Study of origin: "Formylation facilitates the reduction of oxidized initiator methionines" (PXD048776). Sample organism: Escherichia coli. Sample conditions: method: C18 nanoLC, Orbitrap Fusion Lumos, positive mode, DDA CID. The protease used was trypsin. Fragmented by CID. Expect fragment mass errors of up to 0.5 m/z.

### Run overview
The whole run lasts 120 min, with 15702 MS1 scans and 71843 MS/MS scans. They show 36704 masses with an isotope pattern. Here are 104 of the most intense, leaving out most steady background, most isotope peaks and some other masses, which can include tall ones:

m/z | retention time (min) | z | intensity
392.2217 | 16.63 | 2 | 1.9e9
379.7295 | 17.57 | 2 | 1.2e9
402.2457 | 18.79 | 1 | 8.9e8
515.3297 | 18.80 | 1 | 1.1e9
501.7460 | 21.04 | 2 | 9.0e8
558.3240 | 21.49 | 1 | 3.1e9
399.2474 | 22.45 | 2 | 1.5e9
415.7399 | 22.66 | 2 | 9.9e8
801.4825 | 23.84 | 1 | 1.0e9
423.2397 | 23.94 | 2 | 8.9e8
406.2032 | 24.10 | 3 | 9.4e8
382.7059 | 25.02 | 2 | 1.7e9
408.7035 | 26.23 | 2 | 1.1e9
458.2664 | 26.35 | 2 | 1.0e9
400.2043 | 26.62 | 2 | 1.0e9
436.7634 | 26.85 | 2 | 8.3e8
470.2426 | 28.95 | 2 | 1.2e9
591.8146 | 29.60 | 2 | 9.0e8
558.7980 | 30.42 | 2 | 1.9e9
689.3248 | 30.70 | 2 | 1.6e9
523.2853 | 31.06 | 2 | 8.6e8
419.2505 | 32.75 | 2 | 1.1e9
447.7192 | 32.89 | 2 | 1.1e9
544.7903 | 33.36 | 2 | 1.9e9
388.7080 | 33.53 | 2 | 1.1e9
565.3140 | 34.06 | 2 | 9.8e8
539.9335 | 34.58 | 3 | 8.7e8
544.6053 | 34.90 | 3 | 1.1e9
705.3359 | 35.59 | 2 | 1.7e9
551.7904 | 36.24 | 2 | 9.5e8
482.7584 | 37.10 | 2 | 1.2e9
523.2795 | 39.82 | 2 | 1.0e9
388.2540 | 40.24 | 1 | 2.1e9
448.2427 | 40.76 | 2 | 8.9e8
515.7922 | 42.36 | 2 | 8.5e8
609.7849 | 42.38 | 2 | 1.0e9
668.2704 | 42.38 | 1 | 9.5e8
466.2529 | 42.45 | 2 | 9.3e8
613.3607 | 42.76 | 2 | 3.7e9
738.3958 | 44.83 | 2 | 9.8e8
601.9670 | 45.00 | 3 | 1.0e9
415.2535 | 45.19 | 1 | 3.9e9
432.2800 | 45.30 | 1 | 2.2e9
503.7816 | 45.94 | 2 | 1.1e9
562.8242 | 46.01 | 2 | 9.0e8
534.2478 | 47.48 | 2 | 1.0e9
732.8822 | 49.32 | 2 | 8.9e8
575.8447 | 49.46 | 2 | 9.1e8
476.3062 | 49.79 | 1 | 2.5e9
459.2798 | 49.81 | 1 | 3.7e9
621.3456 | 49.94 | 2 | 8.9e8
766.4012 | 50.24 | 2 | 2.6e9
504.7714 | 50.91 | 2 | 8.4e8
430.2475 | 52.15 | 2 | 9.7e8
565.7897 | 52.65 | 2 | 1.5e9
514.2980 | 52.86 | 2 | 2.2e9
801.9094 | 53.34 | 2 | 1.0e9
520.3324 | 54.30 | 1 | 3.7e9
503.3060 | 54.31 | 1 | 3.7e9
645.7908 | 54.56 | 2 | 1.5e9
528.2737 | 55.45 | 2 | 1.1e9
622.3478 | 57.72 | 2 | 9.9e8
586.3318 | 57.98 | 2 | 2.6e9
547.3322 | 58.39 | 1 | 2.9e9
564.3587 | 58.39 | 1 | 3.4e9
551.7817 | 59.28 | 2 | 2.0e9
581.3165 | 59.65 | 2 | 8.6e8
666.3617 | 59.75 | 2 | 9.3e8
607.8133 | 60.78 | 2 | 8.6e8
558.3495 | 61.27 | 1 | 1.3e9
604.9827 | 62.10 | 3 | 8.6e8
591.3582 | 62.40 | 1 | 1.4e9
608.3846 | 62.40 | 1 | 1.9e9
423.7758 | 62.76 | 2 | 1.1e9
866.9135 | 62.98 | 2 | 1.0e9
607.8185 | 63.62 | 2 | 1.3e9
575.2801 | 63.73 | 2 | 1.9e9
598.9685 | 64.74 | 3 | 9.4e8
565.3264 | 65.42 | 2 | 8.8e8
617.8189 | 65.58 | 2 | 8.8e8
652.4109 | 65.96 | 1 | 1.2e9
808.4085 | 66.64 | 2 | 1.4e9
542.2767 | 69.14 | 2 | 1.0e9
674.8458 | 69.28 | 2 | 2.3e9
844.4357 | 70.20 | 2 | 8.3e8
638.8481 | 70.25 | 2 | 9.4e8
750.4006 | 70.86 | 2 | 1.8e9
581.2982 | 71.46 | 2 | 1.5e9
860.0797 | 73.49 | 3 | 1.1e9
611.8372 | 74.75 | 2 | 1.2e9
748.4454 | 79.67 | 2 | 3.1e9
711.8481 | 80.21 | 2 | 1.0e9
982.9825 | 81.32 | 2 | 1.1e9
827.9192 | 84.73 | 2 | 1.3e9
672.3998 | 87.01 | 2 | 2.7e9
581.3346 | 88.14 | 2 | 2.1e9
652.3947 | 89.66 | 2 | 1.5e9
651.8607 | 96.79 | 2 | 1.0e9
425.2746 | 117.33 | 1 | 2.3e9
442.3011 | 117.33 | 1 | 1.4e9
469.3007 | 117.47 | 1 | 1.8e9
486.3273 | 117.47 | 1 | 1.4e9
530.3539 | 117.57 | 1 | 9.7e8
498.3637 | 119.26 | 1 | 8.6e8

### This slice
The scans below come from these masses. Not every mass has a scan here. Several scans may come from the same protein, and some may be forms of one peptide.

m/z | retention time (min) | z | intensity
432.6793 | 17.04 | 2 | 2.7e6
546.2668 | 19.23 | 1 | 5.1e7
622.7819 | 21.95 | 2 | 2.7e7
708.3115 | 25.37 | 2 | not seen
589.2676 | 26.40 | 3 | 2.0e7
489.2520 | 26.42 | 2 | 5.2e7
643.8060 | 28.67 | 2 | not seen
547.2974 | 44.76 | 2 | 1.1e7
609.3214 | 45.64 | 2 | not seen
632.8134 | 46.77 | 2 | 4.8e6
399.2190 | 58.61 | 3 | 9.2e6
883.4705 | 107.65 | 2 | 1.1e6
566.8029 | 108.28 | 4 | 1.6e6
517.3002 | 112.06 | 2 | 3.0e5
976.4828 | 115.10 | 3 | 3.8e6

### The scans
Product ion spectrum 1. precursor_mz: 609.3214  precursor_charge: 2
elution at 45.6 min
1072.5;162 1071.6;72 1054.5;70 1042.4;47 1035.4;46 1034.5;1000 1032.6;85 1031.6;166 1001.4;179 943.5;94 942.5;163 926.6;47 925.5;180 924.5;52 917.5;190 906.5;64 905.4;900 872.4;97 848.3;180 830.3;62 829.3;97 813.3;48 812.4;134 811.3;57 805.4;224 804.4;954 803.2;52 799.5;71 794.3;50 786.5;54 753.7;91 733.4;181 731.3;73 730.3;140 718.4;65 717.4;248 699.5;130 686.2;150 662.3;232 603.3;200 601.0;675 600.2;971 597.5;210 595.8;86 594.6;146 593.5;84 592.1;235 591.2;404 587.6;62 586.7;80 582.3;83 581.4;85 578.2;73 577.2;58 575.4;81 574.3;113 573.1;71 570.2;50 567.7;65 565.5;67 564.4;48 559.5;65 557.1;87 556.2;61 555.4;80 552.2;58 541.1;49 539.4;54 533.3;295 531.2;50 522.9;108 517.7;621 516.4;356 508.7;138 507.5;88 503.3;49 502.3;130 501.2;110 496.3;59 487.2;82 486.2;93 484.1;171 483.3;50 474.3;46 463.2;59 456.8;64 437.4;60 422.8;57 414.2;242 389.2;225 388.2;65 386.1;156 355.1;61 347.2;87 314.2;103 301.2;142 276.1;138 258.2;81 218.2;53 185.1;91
Candidate: GENLSNTLIEK (firm)
Fragment ions: y2-18 258.2, y2 276.1, b3 301.2, y3 389.2, b4 414.2, b5-18 483.3, b5 501.2, y4 502.3, y4 isotope 503.3, y9(2+) 516.4, precursor-18(2+) 600.2, y5 603.3, y6 717.4, y6 isotope 718.4, y7-18 786.5, y7 804.4, y7 isotope 805.4, b8-18 811.3, b8-17 812.4, b8-17 isotope 813.3, b8 829.3, b8 isotope 830.3, y8 917.5, b9-18 924.5, b9-17 925.5, b9-17 isotope 926.6, b9 942.5, b9 isotope 943.5, y9 1031.6, y9 isotope 1032.6, b10-17 1054.5, b10 1071.6

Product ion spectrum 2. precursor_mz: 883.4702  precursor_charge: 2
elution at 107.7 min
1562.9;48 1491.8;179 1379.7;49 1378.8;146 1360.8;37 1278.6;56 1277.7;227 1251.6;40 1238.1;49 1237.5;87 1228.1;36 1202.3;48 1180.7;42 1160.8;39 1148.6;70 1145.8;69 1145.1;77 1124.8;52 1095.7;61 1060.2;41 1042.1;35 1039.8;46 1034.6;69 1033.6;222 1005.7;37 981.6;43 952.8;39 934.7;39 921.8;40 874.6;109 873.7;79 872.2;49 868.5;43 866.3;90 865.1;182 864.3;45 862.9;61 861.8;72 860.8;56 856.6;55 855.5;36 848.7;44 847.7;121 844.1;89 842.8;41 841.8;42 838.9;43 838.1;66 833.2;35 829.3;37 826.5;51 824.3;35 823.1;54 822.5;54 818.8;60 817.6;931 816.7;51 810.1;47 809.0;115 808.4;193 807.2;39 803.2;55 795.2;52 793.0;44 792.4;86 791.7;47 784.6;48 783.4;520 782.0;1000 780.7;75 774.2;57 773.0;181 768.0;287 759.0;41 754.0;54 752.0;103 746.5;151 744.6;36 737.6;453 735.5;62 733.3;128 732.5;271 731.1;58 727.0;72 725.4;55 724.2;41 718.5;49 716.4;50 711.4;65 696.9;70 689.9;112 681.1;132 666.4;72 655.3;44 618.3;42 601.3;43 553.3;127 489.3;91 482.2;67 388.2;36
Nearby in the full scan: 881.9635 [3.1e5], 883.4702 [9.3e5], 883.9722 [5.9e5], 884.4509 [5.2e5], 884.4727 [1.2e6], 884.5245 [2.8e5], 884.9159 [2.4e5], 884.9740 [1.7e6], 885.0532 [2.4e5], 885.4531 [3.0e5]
Candidate: VAVTELAHIVDETLAAN (firm)
Fragment ions: y4 388.2, b5-18 482.2, y5 489.3, y6-17 601.3, y6 618.3, b7-18 666.4, b13-18(2+) 681.1, y7-17 716.4, b14-18(2+) 737.6, b14(2+) 746.5, b15-18(2+) 773.0, b15(2+) 782.0, b16(2+) 817.6, precursor-18(2+) 874.6, b9 934.7, b10 1033.6, b10 isotope 1034.6, b11 1148.6, b12 1277.7, b12 isotope 1278.6, b13-18 1360.8, b13 1378.8, b13 isotope 1379.7, b14 1491.8, b15 1562.9

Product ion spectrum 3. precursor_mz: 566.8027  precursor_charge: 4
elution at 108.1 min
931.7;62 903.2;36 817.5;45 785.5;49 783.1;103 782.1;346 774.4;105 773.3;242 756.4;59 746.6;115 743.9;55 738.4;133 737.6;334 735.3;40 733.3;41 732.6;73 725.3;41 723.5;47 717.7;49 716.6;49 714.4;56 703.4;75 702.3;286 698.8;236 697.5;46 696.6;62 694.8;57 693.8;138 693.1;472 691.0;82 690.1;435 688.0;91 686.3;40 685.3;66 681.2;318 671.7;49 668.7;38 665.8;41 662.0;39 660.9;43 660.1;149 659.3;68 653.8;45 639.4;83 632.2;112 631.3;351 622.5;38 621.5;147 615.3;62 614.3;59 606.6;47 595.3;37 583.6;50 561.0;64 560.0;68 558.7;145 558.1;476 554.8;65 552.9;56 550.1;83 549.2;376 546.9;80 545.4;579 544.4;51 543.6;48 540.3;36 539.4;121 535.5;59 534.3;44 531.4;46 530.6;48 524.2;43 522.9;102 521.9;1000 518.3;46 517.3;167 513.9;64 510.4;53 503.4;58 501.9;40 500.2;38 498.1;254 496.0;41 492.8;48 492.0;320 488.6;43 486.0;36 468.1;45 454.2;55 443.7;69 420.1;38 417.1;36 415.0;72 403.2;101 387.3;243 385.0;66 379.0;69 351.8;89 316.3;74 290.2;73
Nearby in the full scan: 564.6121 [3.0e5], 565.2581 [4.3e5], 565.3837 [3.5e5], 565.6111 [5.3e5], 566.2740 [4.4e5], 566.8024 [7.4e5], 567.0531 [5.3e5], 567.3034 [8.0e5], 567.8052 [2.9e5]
Candidate: VAVTELAHIVDETLAANNLDR (firm)
Fragment ions: y2 290.2, y6(2+) 351.8, y7(2+) 387.3, y3 403.2, y4 517.3, y4 isotope 518.3, y10(2+) 558.7, y5 631.3, y5 isotope 632.2, b12(2+) 639.4, b13(2+) 690.1, y19(3+) 698.8, y6 702.3, y6 isotope 703.4, b14-18(2+) 737.6, b14(2+) 746.6, y7 773.3, y7 isotope 774.4, b15(2+) 782.1

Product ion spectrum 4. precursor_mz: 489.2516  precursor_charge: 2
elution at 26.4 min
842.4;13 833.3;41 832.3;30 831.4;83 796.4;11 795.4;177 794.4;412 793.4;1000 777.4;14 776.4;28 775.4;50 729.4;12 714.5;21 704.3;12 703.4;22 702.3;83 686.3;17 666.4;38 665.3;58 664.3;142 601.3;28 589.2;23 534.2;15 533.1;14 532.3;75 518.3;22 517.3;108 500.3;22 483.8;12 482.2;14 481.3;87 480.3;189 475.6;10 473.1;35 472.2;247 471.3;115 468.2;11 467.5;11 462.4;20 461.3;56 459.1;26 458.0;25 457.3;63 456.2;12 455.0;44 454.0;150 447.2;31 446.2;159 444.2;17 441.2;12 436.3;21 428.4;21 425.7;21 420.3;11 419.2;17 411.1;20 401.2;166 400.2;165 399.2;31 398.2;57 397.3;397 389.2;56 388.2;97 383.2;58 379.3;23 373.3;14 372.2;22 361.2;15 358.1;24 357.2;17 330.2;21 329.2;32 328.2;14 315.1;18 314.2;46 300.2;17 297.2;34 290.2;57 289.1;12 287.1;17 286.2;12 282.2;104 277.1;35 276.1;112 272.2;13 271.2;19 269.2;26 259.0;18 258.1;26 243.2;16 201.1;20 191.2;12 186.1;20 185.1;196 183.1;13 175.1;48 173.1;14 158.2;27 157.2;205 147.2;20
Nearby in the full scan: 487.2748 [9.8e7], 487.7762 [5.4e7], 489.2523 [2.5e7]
Candidate: AIEM(+15.99)AGIEK (firm)
Fragment ions: a2 157.2, b2 185.1, y2-18 258.1, y2 276.1, b3 314.2, y3-17 372.2, y7-18(2+) 388.2, y3 389.2, y7(2+) 397.3, y4 446.2, y4 isotope 447.2, y8(2+) 454.0, b4 461.3, b4 isotope 462.4, precursor-18(2+) 480.3, y5-17 500.3, y5 517.3, y5 isotope 518.3, b5 532.3, b5 isotope 533.1, b6 589.2, y6 664.3, y6 isotope 665.3, b7 702.3, b7 isotope 703.4, y7-18 775.4, y7 793.4, y7 isotope 794.4, b8 831.4, b8 isotope 832.3

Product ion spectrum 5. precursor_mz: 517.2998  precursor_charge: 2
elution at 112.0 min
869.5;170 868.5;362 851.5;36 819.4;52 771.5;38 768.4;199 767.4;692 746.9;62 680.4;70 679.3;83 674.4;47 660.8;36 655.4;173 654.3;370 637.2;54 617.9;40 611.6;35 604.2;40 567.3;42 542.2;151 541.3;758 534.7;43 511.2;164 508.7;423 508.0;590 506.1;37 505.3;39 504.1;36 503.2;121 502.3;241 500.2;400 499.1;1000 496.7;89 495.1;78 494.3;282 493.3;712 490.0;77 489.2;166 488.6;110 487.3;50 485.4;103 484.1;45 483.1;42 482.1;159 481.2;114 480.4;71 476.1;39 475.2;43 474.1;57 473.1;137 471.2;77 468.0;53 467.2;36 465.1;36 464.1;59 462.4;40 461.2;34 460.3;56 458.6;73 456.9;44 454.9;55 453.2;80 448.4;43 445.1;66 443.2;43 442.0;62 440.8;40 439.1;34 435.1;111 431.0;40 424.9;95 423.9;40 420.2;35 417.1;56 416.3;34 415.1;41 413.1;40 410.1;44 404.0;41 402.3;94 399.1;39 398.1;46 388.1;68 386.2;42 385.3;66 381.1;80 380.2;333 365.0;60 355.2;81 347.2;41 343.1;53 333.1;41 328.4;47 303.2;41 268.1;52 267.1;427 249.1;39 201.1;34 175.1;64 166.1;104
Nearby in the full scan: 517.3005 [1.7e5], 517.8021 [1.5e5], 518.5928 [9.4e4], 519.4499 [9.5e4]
Candidate: LAGIGELITF (firm)
Fragment ions: y1 166.1, y2-18 249.1, y2 267.1, b4 355.2, y3 380.2, y3 isotope 381.1, y4 493.3, y4 isotope 494.3, precursor-18(2+) 508.0, b6 541.3, b6 isotope 542.2, b7 654.3, b7 isotope 655.4, y6 679.3, b8 767.4, b8 isotope 768.4, b9 868.5, b9 isotope 869.5

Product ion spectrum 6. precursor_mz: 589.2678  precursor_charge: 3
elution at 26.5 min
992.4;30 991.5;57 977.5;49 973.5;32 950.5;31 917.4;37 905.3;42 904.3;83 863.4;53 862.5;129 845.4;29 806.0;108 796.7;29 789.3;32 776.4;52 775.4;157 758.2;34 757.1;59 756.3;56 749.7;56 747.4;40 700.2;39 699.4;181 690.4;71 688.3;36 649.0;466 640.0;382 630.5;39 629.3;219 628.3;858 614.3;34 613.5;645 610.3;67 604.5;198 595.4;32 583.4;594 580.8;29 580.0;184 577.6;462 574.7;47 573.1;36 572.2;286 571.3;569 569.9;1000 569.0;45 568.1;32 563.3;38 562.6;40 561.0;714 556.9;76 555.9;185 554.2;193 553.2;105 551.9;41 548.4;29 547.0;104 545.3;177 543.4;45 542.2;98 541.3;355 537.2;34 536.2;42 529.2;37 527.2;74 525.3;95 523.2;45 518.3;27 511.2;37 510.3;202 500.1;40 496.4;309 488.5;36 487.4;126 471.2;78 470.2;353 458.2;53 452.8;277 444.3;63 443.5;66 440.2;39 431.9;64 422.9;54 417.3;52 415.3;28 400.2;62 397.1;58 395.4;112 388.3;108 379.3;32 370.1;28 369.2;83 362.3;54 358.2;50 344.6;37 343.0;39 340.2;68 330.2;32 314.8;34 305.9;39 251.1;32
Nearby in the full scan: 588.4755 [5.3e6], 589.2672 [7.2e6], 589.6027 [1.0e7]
Candidate: LHHANDTDSFSATNVH (firm)
Fragment ions: b2 251.1, y3 369.2, y7(2+) or b3 388.3, b7(2+) 395.4, b8(2+) 452.8, y4 470.2, y4 isotope 471.2, b9-18(2+) 487.4, b9(2+) 496.4, y5-18 523.2, y5 541.3, y5 isotope 542.2, a5 545.3, b10-18(2+) 561.0, b10(2+) 569.9, precursor-18(3+) 583.4, y6-18 610.3, b11(2+) 613.5, y6 628.3, y6 isotope 629.3, b12-18(2+) 640.0, b12(2+) 649.0, b6 688.3, b13(2+) 699.4, y7 775.4, y7 isotope 776.4, b7 789.3, b15(2+) 806.0, y8 862.5, y8 isotope 863.4, b8 904.3, b8 isotope 905.3, y9 977.5, b9 991.5, b9 isotope 992.4

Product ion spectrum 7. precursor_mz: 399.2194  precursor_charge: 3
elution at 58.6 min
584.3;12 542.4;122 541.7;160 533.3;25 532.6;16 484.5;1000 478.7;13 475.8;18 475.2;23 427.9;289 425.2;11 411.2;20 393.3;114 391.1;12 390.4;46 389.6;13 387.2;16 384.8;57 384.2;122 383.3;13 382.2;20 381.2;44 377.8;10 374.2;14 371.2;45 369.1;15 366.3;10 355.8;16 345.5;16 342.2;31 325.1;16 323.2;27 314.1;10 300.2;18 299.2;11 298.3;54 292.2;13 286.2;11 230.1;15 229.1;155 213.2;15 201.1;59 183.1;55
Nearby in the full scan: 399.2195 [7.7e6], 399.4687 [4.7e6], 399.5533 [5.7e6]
Candidate: LDLSGDGLHLR (firm)
Fragment ions: a2 201.1, b2 229.1, y5(2+) 298.3, b3 342.2, y7(2+) 384.2, precursor-18(3+) 393.3, y8(2+) 427.9, y9(2+) 484.5, y10(2+) 541.7

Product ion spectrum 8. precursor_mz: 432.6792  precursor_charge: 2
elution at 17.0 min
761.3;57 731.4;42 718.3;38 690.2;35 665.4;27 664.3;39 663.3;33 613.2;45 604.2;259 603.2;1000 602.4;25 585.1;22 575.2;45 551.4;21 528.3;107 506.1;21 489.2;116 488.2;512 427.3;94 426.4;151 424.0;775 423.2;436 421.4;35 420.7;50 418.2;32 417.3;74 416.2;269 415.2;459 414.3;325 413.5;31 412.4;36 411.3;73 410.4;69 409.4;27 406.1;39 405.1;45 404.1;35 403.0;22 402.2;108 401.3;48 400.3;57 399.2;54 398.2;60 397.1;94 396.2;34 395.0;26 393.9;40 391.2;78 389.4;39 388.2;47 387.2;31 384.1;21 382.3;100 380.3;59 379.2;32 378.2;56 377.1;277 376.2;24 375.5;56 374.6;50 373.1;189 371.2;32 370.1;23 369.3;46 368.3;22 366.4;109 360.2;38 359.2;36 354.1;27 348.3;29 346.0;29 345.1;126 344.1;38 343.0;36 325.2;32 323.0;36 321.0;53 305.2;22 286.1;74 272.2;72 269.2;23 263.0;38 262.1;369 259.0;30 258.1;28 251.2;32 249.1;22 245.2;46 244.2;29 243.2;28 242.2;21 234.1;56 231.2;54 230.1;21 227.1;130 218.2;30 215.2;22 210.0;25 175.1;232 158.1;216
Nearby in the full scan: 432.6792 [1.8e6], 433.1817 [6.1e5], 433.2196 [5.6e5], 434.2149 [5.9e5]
Candidate: TC(+57.02)DPTDR (firm)
Fragment ions: y1-17 158.1, y1 175.1, a2 234.1, b2 262.1, b3-18 359.2, y3-18 or y6-18(2+) 373.1, b3 377.1, b3 isotope 378.2, y6(2+) 382.3, y3 391.2, precursor-18(2+) 424.0, y4 488.2, y4 isotope 489.2, b5 575.2, y5 603.2, y5 isotope 604.2, b6 690.2

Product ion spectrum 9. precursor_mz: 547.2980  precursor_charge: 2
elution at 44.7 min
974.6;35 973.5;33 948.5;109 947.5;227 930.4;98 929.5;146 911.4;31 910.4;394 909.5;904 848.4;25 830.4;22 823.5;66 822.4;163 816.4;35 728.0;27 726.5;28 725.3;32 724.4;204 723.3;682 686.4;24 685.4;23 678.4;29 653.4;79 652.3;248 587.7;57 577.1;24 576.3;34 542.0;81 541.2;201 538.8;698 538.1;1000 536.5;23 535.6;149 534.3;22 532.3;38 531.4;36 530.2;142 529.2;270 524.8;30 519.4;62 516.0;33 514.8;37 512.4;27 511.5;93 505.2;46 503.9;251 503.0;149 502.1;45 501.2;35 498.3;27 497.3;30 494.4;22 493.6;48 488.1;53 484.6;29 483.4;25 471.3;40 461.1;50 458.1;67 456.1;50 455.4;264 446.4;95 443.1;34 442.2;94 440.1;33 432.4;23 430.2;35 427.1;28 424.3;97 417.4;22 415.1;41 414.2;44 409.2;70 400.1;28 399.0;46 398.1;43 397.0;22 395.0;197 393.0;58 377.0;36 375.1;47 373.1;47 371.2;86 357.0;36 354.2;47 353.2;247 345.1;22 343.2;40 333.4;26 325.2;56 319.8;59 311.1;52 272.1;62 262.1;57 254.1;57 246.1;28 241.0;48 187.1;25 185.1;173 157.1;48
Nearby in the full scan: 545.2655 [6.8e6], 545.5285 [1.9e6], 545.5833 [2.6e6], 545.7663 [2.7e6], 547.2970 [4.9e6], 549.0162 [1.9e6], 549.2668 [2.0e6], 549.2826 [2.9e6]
Candidate: ALSVADQYVK (firm)
Fragment ions: a2 157.1, b2 185.1, y2 246.1, b3-18 254.1, b3 272.1, b4-18 353.2, b4-18 isotope 354.2, b4 371.2, y3 409.2, b5-18 424.3, b5 442.2, b5 isotope 443.1, y8-18(2+) 446.4, y8(2+) 455.4, y9-18(2+) 503.0, precursor-18(2+) 538.1, y5 652.3, y5 isotope 653.4, b7 685.4, y6 723.3, y6 isotope 724.4, y7 822.4, y7 isotope 823.5, b8-18 830.4, b8 848.4, y8 909.5, y8 isotope 910.4, b9-18 929.5, b9 947.5, b9 isotope 948.5

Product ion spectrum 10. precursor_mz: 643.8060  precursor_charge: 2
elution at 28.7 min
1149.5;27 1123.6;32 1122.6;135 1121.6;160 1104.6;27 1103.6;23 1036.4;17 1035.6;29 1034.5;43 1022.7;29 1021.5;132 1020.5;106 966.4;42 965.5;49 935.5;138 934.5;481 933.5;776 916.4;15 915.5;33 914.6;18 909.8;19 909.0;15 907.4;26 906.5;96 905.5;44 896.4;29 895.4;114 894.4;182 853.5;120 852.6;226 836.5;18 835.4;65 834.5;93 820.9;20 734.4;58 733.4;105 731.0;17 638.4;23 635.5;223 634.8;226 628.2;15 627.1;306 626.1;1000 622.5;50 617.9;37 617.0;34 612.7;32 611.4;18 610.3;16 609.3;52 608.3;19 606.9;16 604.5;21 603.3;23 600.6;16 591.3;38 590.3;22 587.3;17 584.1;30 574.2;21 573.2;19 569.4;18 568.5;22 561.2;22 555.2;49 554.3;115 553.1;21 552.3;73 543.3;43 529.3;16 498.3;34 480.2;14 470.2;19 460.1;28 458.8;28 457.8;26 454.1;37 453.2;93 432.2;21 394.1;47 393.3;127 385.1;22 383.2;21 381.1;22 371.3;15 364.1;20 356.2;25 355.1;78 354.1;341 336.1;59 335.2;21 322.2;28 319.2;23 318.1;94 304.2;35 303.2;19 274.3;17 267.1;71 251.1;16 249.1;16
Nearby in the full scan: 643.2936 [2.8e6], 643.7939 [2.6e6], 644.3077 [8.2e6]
Candidate: HIAAPNETVSTM(+15.99) (firm)
Fragment ions: y2 267.1, b3-18 304.2, b3 322.2, y3-18 336.1, y3 354.1, y3 isotope 355.1, b4 393.3, b4 isotope 394.1, y4 453.2, y4 isotope 454.1, y5 554.3, y5 isotope 555.2, precursor-18(2+) 634.8, b7 733.4, b7 isotope 734.4, b8 834.5, y8 894.4, y8 isotope 895.4, a9 905.5, b9-18 915.5, b9 933.5, b9 isotope 934.5, y9 965.5, b10 1020.5, b11-18 1103.6, b11-17 1104.6, b11 1121.6, b11 isotope 1122.6, y11 1149.5

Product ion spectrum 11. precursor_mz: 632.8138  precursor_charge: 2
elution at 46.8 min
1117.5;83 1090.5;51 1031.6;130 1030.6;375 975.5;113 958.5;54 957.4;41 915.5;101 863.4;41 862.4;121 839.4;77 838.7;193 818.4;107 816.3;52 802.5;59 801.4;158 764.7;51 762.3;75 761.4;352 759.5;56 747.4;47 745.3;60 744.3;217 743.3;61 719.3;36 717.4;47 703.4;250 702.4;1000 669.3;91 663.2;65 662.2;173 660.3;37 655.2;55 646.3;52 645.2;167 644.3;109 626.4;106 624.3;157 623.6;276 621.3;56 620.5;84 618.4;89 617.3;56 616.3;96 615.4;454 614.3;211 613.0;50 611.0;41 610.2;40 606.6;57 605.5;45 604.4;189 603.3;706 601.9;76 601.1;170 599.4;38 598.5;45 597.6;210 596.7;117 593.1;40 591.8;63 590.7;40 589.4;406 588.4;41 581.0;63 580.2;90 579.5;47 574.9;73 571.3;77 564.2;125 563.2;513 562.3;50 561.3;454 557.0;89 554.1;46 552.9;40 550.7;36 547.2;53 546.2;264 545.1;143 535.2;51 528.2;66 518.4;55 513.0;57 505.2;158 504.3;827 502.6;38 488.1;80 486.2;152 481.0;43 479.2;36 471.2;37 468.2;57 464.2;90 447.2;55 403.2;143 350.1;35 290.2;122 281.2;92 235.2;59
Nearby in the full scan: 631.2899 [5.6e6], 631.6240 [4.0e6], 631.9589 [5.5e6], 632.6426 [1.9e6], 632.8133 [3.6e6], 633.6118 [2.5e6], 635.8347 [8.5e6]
Candidate: SM(+15.99)DNVVVTLDR (firm)
Fragment ions: b2 235.2, y2 290.2, b3 350.1, y3 403.2, b4-17 447.2, b4 464.2, y4-18 486.2, y4 504.3, y4 isotope 505.2, a5 535.2, b5-18 545.1, b5-17 546.2, b5-17 isotope 547.2, b5 563.2, b5 isotope 564.2, y10(2+) 589.4, y5 603.3, y5 isotope 604.4, b6-18 644.3, b6-17 645.2, b6-17 isotope 646.3, b6 662.2, b6 isotope 663.2, y6 702.4, y6 isotope 703.4, b7-18 743.3, b7-17 744.3, b7-17 isotope 745.3, b7 761.4, b7 isotope 762.3, y7 801.4, y7 isotope 802.5, b8 862.4, b8 isotope 863.4, y8 915.5, b9-18 957.4, b9-17 958.5, b9 975.5, y9 1030.6, y9 isotope 1031.6, b10 1090.5

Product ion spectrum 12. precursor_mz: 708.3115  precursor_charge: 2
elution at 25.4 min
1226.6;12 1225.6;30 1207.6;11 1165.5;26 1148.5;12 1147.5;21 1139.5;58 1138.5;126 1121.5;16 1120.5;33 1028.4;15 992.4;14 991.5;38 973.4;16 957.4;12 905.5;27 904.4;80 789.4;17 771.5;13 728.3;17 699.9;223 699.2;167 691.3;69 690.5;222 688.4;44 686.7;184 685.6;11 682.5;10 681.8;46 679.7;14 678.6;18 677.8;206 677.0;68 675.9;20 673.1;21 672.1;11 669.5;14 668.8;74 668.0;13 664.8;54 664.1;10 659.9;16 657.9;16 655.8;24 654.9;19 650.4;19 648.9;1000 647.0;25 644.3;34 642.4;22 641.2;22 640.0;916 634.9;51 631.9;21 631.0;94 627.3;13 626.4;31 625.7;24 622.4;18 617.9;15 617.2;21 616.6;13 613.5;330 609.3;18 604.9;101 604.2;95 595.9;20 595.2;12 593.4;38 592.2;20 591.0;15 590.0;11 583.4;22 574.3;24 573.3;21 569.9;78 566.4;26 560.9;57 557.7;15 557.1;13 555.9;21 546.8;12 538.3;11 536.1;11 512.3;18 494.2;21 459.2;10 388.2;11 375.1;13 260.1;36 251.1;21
Against scan 6, the neutral mass is about 350.17 Da lighter. Recurring here: that scan's b2, b6, b8, b9, b11(2+) and b12(2+).
Candidate: LHHANDTDSFSAT (firm)
Fragment ions: b2 251.1, y3-18 260.1, y5-18 494.2, b5 573.3, y11(2+) 583.4, b11-18(2+) 604.2, b11(2+) 613.5, b12-18(2+) 640.0, b12(2+) 648.9, b6 688.4, precursor-18(2+) 699.2, b8 904.4, b8 isotope 905.5, b9 991.5, b9 isotope 992.4, b10-18 1120.5, b10 1138.5, b10 isotope 1139.5, y11-18 1147.5, y11 1165.5, b11 1225.6, b11 isotope 1226.6

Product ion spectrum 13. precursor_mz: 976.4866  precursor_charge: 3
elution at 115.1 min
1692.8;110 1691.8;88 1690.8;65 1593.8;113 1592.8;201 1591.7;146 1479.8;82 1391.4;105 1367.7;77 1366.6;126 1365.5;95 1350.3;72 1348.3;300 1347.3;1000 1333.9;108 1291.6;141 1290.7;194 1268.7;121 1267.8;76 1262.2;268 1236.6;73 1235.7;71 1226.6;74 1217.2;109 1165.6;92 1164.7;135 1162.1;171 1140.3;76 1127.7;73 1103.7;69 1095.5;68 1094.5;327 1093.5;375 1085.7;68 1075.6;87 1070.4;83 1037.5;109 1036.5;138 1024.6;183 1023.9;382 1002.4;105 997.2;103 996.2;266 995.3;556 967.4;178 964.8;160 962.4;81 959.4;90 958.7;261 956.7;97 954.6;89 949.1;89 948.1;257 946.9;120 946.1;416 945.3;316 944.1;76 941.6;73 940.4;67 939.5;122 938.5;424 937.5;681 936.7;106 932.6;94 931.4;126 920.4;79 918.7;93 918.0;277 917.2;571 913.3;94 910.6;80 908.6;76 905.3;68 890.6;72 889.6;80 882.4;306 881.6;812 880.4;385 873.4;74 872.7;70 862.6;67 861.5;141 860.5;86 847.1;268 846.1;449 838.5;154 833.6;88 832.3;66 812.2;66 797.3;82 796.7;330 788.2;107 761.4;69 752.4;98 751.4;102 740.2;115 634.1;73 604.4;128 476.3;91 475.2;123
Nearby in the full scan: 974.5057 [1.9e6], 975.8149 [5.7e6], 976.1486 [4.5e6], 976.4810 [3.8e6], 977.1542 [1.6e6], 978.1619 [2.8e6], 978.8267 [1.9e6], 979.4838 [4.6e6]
Candidate: unidentified

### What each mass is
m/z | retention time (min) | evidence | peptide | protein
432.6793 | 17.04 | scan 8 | TC(+57.02)DPTDR | fabH
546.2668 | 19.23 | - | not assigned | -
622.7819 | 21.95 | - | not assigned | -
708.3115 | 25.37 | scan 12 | LHHANDTDSFSAT | mtfA
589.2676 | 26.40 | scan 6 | LHHANDTDSFSATNVH | mtfA
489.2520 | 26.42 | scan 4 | AIEM(+15.99)AGIEK | fabH
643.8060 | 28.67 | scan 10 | HIAAPNETVSTM(+15.99) | fabH
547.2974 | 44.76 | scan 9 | ALSVADQYVK | fabH
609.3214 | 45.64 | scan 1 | GENLSNTLIEK | dsbG
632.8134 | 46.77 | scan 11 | SM(+15.99)DNVVVTLDR | fabH
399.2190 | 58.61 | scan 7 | LDLSGDGLHLR | rlmL
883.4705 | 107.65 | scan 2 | VAVTELAHIVDETLAAN | fabH
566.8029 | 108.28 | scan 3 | VAVTELAHIVDETLAANNLDR | fabH
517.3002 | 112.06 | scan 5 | LAGIGELITF | rlmL
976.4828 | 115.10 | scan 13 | not assigned | -

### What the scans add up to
- Scans 2, 3, 4, 8, 9, 10 and 11: 7 peptides of Beta-ketoacyl-[acyl-carrier-protein] synthase III (fabH, P0A6R2). These scans cover residues 43-54, 62-70, 118-127, 145-151, 215-235 and 261-271 of its 317 residues.
- Scans 5 and 7: 2 peptides of Ribosomal RNA large subunit methyltransferase K/L (rlmL, Q8XDB2). These scans cover residues 152-162 and 277-286 of its 702 residues.
- Scans 6 and 12: 2 peptides of Mlc titration factor A (mtfA, Q8X8V8). These scans cover residues 250-265 of its 265 residues.